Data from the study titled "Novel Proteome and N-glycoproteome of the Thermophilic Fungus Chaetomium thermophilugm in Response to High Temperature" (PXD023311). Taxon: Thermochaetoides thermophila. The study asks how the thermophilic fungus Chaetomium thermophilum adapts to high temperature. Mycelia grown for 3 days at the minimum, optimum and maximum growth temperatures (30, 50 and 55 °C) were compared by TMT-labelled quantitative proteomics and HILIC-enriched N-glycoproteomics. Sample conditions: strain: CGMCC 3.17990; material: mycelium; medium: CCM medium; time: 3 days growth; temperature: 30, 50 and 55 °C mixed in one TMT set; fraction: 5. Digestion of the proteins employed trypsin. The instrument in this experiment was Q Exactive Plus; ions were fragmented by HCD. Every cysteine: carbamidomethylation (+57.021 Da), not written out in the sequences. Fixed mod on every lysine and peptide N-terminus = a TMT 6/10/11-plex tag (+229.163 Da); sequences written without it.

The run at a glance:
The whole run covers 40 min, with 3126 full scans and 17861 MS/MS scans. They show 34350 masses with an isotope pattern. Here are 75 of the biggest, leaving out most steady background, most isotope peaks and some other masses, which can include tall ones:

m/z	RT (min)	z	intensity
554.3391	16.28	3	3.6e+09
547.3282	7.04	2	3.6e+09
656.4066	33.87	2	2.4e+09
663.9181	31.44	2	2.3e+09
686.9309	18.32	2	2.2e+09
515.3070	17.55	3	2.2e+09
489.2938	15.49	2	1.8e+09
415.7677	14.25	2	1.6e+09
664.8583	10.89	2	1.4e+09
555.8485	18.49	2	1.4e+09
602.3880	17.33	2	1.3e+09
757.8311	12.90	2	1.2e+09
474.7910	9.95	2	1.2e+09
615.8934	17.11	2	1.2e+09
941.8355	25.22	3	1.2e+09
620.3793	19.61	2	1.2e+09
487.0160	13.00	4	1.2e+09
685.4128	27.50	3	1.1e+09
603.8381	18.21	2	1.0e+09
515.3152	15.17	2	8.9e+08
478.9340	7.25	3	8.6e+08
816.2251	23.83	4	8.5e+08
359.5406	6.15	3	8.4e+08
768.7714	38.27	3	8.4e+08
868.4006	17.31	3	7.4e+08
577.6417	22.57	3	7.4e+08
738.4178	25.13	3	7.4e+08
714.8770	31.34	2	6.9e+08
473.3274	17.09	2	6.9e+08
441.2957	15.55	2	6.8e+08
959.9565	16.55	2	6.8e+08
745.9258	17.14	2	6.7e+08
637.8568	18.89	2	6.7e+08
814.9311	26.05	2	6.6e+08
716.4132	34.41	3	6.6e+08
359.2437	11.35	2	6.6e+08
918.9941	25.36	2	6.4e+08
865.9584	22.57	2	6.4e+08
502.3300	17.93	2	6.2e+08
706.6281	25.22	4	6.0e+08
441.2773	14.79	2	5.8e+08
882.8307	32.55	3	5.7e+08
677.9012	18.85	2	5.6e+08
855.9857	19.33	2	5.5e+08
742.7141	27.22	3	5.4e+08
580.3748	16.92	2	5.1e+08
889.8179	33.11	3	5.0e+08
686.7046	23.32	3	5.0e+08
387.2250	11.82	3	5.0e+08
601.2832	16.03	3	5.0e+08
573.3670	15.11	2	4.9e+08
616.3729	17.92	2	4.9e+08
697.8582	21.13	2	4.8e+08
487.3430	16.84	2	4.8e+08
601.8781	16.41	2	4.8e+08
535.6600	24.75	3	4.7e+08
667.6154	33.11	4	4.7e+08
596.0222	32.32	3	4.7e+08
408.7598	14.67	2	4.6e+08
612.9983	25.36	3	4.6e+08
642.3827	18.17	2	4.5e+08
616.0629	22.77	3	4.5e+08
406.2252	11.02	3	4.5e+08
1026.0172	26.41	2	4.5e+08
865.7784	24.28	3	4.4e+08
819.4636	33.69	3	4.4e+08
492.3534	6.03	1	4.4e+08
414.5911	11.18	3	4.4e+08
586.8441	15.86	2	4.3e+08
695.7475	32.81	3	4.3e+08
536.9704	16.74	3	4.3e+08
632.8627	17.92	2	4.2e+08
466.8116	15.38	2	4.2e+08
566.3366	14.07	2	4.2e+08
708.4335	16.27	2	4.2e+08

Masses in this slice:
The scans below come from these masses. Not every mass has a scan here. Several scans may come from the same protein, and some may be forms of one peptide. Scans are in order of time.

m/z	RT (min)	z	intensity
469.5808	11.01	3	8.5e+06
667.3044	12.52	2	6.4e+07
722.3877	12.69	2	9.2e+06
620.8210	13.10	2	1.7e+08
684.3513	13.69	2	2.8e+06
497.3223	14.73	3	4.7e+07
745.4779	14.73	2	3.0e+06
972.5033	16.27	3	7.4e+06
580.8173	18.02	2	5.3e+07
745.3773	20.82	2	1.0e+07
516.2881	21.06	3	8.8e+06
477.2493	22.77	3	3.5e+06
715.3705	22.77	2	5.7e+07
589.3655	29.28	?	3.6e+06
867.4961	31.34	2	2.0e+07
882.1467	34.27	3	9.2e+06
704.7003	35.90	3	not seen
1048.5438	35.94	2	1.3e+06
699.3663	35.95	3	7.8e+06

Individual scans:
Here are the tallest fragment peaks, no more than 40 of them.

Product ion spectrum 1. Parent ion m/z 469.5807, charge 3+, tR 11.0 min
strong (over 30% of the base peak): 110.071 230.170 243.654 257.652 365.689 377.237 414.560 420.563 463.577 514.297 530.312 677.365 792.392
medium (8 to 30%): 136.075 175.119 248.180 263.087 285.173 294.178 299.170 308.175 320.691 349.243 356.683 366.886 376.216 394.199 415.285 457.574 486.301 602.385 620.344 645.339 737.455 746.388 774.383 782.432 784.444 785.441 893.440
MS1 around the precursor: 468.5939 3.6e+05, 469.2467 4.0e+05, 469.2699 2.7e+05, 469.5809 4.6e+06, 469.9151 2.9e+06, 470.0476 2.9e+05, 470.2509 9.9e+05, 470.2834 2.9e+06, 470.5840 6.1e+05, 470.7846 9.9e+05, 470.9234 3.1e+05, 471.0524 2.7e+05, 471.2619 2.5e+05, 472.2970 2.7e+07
Sequences that fit:
- FHTDGKDE, very strong
Fragment ions: 110.071 = imm. H | 230.170 = whole tag | 257.652 = b2++ | 263.087 = y2 | 299.170 = b3-H2O++ | 308.175 = b3++ | 349.243 = a1 | 356.683 = b4-H2O++ | 365.689 = b4++ | 377.237 = b1 | 394.199 = b5++ | 415.285 = int(GK) | 463.577 = p-H2O+++ | 486.301 = a2 | 514.297 = b2 | 530.312 = int(DGK) | 620.344 = y3 | 645.339 = int(DGKD) | 677.365 = y4 | 774.383 = y5-H2O | 792.392 = y5 | 893.440 = y6

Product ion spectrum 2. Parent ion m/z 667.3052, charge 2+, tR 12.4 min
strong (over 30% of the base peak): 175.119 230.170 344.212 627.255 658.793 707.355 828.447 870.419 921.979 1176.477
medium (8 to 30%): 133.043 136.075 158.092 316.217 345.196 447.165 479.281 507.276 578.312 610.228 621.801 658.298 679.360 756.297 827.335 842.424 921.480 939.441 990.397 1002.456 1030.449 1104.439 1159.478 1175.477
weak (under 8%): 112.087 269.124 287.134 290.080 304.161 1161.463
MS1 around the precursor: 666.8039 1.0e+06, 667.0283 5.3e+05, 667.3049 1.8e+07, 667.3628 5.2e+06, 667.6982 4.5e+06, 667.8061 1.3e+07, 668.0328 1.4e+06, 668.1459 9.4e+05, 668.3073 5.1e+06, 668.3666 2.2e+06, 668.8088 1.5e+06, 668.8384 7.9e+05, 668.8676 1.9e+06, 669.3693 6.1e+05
Sequences that fit:
- NYAEYCER, very strong
Fragment ions: 112.087 = imm. R-NH3 | 133.043 = imm. C(cam) | 136.075 = imm. Y | 158.092 = y1-NH3 | 175.119 = y1 | 230.170 = whole tag | 287.134 = y2-NH3 | 290.080 = int(CE) | 304.161 = y2 | 316.217 = a1 | 344.212 = b1 | 447.165 = y3-NH3 | 479.281 = a2 | 507.276 = b2 | 578.312 = b3 | 610.228 = y4-NH3 | 627.255 = y4 | 658.298 = p-H2O++ | 658.793 = p-NH3++ | 679.360 = a4 | 707.355 = b4 | 756.297 = y5 | 827.335 = y6 | 842.424 = a5 | 870.419 = b5 | 990.397 = y7 | 1002.456 = a6 | 1030.449 = b6

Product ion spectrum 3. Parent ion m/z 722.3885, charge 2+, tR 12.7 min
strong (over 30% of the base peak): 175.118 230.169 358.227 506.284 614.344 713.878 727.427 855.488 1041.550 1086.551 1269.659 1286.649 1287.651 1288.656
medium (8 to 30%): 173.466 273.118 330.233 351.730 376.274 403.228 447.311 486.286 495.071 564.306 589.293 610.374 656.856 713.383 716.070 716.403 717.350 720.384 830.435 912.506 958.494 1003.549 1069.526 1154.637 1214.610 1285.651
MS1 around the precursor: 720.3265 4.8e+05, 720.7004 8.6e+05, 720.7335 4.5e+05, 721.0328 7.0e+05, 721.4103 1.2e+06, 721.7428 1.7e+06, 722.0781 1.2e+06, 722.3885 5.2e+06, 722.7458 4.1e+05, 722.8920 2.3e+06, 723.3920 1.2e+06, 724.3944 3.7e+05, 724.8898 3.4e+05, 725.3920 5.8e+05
Sequences that fit:
- QQQLQGEIDR, very strong
Fragment ions: 175.118 = y1 | 230.169 = whole tag | 273.118 = y2-NH3 | 330.233 = a1 | 358.227 = b1 | 403.228 = y3 | 486.286 = b2 | 589.293 = y5 | 614.344 = b3 | 713.383 = p-H2O++ | 713.878 = p-NH3++ | 717.350 = y6 | 727.427 = b4 | 830.435 = y7 | 855.488 = b5 | 912.506 = b6 | 958.494 = y8 | 1041.550 = b7 | 1069.526 = y9-NH3 | 1086.551 = y9 | 1154.637 = b8 | 1269.659 = b9

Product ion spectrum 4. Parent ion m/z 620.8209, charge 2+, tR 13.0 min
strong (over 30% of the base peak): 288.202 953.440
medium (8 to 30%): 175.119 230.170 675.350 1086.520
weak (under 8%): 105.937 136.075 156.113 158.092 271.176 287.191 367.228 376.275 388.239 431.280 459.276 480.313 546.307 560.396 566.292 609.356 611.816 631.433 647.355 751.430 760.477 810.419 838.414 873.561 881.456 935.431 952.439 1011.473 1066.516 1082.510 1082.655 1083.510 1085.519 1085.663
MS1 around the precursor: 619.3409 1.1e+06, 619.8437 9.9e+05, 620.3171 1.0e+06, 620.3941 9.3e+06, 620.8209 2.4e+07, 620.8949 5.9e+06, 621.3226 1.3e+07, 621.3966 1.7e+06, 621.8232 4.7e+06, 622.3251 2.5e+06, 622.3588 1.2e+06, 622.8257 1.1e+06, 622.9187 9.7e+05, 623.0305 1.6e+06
Sequences that fit:
- GTASEYDIR, very strong
Fragment ions: 136.075 = imm. Y | 158.092 = y1-NH3 | 175.119 = y1 | 230.170 = whole tag | 271.176 = y2-NH3 | 287.191 = b1 | 288.202 = y2 | 388.239 = b2 | 431.280 = a3 | 459.276 = b3 | 546.307 = b4 | 566.292 = y4 | 611.816 = p-H2O++ | 647.355 = a5 | 675.350 = b5 | 810.419 = a6 | 838.414 = b6 | 935.431 = b7-H2O | 953.440 = b7 | 1066.516 = b8

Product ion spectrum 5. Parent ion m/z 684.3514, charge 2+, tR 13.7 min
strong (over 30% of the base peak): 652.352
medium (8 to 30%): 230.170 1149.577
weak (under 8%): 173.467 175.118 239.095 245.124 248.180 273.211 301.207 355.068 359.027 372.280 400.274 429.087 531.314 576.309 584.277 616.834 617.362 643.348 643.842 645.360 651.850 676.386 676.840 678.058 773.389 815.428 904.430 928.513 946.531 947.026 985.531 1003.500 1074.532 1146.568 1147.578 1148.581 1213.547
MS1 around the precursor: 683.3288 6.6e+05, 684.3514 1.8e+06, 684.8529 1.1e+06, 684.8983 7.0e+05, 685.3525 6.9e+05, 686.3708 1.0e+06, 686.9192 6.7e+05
Sequences that fit:
- AVMNM[+15.9949]SLGGSR, strong
Fragment ions: 175.118 = y1 | 230.170 = whole tag | 245.124 = y2-NH3 | 273.211 = a1 | 301.207 = b1 | 372.280 = a2 | 400.274 = b2 | 531.314 = b3 | 576.309 = y6 | 617.362 = a4 | 645.360 = b4 | 652.352 = p-CH4SO++ | 773.389 = y8-CH4SO | 815.428 = b6-CH4SO | 904.430 = y9-CH4SO | 928.513 = b7-CH4SO | 985.531 = b8-CH4SO | 1003.500 = y10-CH4SO

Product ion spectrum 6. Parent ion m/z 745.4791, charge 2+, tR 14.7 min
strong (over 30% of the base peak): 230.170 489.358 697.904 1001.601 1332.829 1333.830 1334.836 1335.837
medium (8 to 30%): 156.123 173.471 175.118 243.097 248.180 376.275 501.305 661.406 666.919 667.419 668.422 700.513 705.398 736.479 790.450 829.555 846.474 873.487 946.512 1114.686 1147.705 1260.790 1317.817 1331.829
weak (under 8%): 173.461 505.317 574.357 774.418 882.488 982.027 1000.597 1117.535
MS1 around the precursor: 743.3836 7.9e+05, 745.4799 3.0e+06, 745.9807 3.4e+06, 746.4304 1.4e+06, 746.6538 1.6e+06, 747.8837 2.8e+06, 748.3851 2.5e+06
Sequences that fit:
- LKEGDIK, very strong
Fragment ions: 230.170 = whole tag | 376.275 = y1 | 489.358 = y2 | 501.305 = b5++ | 574.357 = y6++ | 661.406 = y4 | 700.513 = b2 | 736.479 = p-H2O++ | 790.450 = y5 | 829.555 = b3 | 1001.601 = b5 | 1114.686 = b6 | 1147.705 = y6

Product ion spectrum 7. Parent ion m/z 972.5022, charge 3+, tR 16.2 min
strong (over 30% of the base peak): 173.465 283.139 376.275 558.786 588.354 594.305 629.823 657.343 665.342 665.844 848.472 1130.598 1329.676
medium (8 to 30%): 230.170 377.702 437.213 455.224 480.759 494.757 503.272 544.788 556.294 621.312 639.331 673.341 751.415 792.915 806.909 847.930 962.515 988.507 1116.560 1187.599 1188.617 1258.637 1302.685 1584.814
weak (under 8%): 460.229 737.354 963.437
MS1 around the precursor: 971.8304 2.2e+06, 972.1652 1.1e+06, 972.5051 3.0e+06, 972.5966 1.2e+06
Sequences that fit: no confident match
Part of the spectrum fits: YYTPPHQAAAPGQTAPANPYPDK/3 at m/z 971.83, with 376.275 = y1 | 556.294 = b2 | 588.354 = y3 | 657.343 = b3 | 751.415 = y4 | 848.472 = y5 | 962.515 = y6 | 988.507 = b6 | 1130.598 = y8 | 1187.599 = b8 | 1258.637 = b9 | 1302.685 = y10 | 1329.676 = b10 | 1584.814 = y13

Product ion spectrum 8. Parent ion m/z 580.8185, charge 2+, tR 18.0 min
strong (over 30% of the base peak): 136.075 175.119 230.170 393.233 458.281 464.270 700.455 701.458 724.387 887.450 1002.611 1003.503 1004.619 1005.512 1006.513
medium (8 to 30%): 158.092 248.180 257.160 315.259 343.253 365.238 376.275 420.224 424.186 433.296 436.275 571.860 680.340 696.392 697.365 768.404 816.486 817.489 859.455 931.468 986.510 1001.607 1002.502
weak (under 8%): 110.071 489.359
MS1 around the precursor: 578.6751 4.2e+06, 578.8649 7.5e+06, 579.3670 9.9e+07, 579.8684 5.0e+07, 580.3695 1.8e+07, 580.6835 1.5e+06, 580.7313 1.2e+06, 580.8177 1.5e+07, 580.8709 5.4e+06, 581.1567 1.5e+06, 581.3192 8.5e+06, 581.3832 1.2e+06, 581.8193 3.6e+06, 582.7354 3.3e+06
Sequences that fit:
- YAPYYVR, very strong
Fragment ions: 136.075 = imm. Y | 158.092 = y1-NH3 | 175.119 = y1 | 230.170 = whole tag | 257.160 = y2-NH3 | 365.238 = a1 | 393.233 = b1 | 420.224 = y3-NH3 | 424.186 = int(PYY) | 436.275 = a2 | 464.270 = b2 | 680.340 = y5-NH3 | 696.392 = a4 | 697.365 = y5 | 724.387 = b4 | 768.404 = y6 | 859.455 = a5 | 887.450 = b5 | 986.510 = b6

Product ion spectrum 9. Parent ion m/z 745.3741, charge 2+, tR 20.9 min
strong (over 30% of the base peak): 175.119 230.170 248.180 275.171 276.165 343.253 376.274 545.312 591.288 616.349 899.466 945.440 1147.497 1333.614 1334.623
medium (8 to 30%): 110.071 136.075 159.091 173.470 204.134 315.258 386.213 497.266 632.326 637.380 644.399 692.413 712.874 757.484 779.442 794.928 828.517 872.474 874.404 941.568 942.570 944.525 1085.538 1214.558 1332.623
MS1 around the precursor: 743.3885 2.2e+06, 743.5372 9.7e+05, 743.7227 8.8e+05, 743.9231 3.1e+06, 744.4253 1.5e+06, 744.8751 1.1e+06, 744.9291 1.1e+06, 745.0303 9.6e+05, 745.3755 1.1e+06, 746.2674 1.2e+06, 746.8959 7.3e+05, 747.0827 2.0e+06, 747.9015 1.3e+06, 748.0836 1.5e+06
Sequences that fit:
- LSDAPADWETR, very strong
Fragment ions: 159.091 = imm. W | 175.119 = y1 | 230.170 = whole tag | 276.165 = y2 | 315.258 = a1 | 343.253 = b1 | 545.312 = b3 | 591.288 = y4 | 616.349 = b4 | 874.404 = y7 | 899.466 = b7 | 945.440 = y8 | 1085.538 = b8 | 1147.497 = y10

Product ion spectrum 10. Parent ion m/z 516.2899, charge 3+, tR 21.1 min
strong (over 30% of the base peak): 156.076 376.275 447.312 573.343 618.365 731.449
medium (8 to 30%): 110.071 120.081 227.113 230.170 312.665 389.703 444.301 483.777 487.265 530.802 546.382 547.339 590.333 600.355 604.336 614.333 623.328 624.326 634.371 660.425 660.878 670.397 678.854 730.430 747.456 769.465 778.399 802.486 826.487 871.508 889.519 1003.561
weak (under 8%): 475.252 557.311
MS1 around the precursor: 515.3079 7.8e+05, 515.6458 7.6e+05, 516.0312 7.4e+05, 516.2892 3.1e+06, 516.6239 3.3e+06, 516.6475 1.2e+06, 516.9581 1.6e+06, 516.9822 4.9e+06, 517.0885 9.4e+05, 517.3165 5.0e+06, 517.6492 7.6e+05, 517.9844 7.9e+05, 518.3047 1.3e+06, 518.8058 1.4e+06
Sequences that fit:
- TLEPVGPHFLAH, very strong
Fragment ions: 110.071 = imm. H | 120.081 = imm. F | 156.076 = y1 | 227.113 = y2 | 230.170 = whole tag | 312.665 = y5++ | 389.703 = y7++ | 444.301 = b2 | 487.265 = y4 | 530.802 = b8++ | 573.343 = b3 | 604.336 = b9++ | 624.326 = y5 | 660.878 = b10++ | 670.397 = b4 | 769.465 = b5 | 778.399 = y7 | 826.487 = b6

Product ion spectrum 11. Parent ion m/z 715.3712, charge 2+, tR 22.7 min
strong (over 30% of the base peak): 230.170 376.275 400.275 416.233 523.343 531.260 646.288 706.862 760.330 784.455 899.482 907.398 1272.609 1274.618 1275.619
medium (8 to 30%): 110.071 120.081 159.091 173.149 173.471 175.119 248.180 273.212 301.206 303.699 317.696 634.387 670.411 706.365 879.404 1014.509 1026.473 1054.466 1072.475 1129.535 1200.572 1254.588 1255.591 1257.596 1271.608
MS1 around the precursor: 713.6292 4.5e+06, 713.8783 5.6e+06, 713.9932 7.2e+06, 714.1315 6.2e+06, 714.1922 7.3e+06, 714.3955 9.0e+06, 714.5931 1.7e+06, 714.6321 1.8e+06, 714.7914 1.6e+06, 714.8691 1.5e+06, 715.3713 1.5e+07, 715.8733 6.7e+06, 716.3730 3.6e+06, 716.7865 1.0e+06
Sequences that fit:
- ADDDNFFK, very strong
Fragment ions: 120.081 = imm. F | 230.170 = whole tag | 273.212 = a1 | 301.206 = b1 | 376.275 = y1 | 416.233 = b2 | 523.343 = y2 | 531.260 = b3 | 646.288 = b4 | 670.411 = y3 | 706.365 = p-H2O++ | 706.862 = p-NH3++ | 760.330 = b5 | 784.455 = y4 | 879.404 = a6 | 899.482 = y5 | 907.398 = b6 | 1014.509 = y6 | 1026.473 = a7 | 1054.466 = b7 | 1129.535 = y7

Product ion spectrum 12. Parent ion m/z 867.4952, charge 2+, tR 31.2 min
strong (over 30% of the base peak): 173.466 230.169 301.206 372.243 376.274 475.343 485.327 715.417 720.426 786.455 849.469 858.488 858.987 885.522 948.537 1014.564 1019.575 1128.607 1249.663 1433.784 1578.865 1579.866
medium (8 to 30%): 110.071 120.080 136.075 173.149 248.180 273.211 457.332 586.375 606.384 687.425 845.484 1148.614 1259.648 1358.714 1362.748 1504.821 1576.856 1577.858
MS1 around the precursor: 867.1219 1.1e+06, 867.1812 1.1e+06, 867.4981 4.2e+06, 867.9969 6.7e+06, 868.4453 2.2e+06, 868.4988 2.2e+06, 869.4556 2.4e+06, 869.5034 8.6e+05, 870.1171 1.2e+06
Sequences that fit:
- AAITEAVENMVK, very strong
Fragment ions: 230.169 = whole tag | 273.211 = a1 | 301.206 = b1 | 372.243 = b2 | 376.274 = y1 | 457.332 = a3 | 475.343 = y2 | 485.327 = b3 | 586.375 = b4 | 606.384 = y3 | 687.425 = a5 | 715.417 = b5 | 720.426 = y4 | 786.455 = b6 | 849.469 = y5 | 858.488 = p-H2O++ | 858.987 = p-NH3++ | 885.522 = b7 | 948.537 = y6 | 1014.564 = b8 | 1019.575 = y7 | 1128.607 = b9 | 1148.614 = y8 | 1249.663 = y9 | 1259.648 = b10 | 1358.714 = b11 | 1362.748 = y10 | 1433.784 = y11

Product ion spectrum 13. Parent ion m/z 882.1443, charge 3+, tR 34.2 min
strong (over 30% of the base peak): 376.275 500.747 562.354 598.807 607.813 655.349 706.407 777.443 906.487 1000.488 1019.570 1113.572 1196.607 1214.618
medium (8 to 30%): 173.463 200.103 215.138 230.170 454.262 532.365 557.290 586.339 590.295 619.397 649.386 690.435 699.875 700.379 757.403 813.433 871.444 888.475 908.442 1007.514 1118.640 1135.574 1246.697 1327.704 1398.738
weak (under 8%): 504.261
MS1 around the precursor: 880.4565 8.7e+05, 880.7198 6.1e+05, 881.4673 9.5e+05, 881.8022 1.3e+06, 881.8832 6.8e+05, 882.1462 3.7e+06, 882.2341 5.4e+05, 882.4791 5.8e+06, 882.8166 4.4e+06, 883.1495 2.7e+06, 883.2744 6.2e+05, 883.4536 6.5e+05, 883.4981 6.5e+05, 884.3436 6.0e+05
Sequences that fit:
- NELNGNELTLAQVLEAGSWK, very strong
Fragment ions: 200.103 = int(AQ) | 215.138 = int(LT) | 230.170 = whole tag | 376.275 = y1 | 562.354 = y2 | 586.339 = b3 | 649.386 = y3 | 700.379 = b4 | 706.407 = y4 | 757.403 = b5 | 777.443 = y5 | 871.444 = b6 | 888.475 = y6-H2O | 906.487 = y6 | 1000.488 = b7 | 1019.570 = y7 | 1113.572 = b8 | 1118.640 = y8 | 1196.607 = b9-H2O | 1214.618 = b9 | 1246.697 = y9 | 1327.704 = b10 | 1398.738 = b11
Likely also present: VYGMNNVQAEELVEFASGVK/3 at m/z 881.47, with 532.365 = y3 | 619.397 = y4 | 690.435 = y5 | 908.442 = b6 | 1007.514 = b7 | 1135.574 = b8

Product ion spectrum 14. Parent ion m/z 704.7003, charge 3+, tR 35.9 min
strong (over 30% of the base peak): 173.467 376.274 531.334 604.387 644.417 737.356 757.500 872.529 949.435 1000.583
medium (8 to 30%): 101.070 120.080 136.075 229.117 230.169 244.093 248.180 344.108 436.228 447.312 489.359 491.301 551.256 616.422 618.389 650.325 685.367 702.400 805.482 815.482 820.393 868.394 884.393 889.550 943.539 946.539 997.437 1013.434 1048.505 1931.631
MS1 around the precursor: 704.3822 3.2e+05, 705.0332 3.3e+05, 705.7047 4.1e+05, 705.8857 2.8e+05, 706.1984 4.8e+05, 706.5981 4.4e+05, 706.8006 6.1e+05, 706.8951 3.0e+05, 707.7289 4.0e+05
Sequences that fit:
- VTTLLDQVEM[+15.9949]SVDNFR, very strong
Fragment ions: 101.070 = imm. Q | 120.080 = imm. F | 229.117 = int(LD) | 230.169 = whole tag | 244.093 = int(DQ) | 436.228 = y3 | 531.334 = b3 | 551.256 = y4 | 616.422 = a4 | 644.417 = b4 | 650.325 = y5 | 737.356 = y6 | 757.500 = b5 | 820.393 = y7-CH4SO | 872.529 = b6 | 884.393 = y7 | 949.435 = y8-CH4SO | 1000.583 = b7 | 1013.434 = y8 | 1048.505 = y9-CH4SO

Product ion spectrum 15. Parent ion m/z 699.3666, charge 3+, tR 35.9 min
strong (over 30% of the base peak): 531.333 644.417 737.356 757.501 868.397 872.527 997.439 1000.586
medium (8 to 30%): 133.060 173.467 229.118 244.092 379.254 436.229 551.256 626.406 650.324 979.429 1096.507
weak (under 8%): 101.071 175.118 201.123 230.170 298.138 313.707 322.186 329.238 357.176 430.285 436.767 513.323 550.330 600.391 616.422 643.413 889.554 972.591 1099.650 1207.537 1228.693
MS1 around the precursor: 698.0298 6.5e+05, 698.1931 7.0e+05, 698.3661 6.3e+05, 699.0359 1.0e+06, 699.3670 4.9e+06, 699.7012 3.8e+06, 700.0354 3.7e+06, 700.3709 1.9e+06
Against scan 14, this peptide measures about 16.00 Da lighter. Shared peaks include scan 14's b4, b5, b6, b7, y3, y4, y5 and y6. Shifted by that mass: that scan's y7 to 868.397, y8 to 997.439.
Sequences that fit:
- VTTLLDQVEMSVDNFR, very strong
Fragment ions: 101.071 = imm. Q | 175.118 = y1 | 201.123 = int(LD-CO) | 229.118 = int(LD) | 230.170 = whole tag | 244.092 = int(DQ) | 322.186 = y2 | 329.238 = b1 | 357.176 = int(LDQ) | 430.285 = b2 | 436.229 = y3 | 513.323 = b3-H2O | 531.333 = b3 | 551.256 = y4 | 616.422 = a4 | 626.406 = b4-H2O | 644.417 = b4 | 650.324 = y5 | 737.356 = y6 | 757.501 = b5 | 868.397 = y7 | 872.527 = b6 | 972.591 = a7 | 979.429 = y8-H2O | 997.439 = y8 | 1000.586 = b7 | 1096.507 = y9 | 1099.650 = b8 | 1207.537 = y10-NH3 | 1228.693 = b9

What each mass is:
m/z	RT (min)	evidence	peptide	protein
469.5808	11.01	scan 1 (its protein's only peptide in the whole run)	FHTDGKDE	DUF1237 domain-containing protein (G0S635) (rests on one peptide)
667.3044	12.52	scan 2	NYAEYCER	Uracil catabolism protein (G0S764)
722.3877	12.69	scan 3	QQQLQGEIDR	Putative cell fusion protein (G0S1S1)
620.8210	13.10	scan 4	GTASEYDIR	protein disulfide-isomerase (G0SGB6)
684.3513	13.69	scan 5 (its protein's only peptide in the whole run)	AVMNM[+15.9949]SLGGSR	Peptidase S8/S53 domain-containing protein (G0SAU7) (rests on one peptide)
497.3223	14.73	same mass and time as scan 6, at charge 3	LKEGDIK	Putative ribosome associated protein (G0RYD6)
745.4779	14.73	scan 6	LKEGDIK	Putative ribosome associated protein (G0RYD6)
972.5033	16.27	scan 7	no label	-
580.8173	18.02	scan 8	YAPYYVR	protein disulfide-isomerase (G0SGB6)
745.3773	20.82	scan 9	LSDAPADWETR	Putative cell fusion protein (G0S1S1)
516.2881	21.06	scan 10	TLEPVGPHFLAH	Putative ribosome associated protein (G0RYD6)
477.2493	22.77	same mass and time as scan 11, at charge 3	ADDDNFFK	Putative ribosome associated protein (G0RYD6)
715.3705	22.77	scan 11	ADDDNFFK	Putative ribosome associated protein (G0RYD6)
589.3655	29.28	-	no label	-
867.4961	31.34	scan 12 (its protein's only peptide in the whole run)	AAITEAVENMVK	Uroporphyrinogen decarboxylase (G0SBI1) (rests on one peptide)
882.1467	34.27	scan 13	NELNGNELTLAQVLEAGSWK	Uracil catabolism protein (G0S764)
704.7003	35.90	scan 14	VTTLLDQVEM[+15.9949]SVDNFR	Putative cell fusion protein (G0S1S1)
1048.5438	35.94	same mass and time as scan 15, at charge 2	VTTLLDQVEMSVDNFR	Putative cell fusion protein (G0S1S1)
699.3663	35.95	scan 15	VTTLLDQVEMSVDNFR	Putative cell fusion protein (G0S1S1)

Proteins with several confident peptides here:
- Scans 2 and 13: 2 peptides of Uracil catabolism protein (CTHT_0027580, G0S764, Chaetomium thermophilum). These scans cover residues 451-458 and 501-520 of its 547 residues.
- Scans 3, 9, 14 and 15: 3 peptides of Putative cell fusion protein (CTHT_0014600, G0S1S1, Chaetomium thermophilum). These scans cover residues 1257-1277 and 1349-1364 of its 1512 residues.
- Scans 4 and 8: 2 peptides of protein disulfide-isomerase (CTHT_0065740, G0SGB6, Chaetomium thermophilum). These scans cover residues 207-215 and 306-312 of its 372 residues.
- Scans 6, 10 and 11: 3 peptides of Putative ribosome associated protein (CTHT_0006310, G0RYD6, Chaetomium thermophilum). These scans cover residues 38-49, 143-150 and 436-442 of its 446 residues.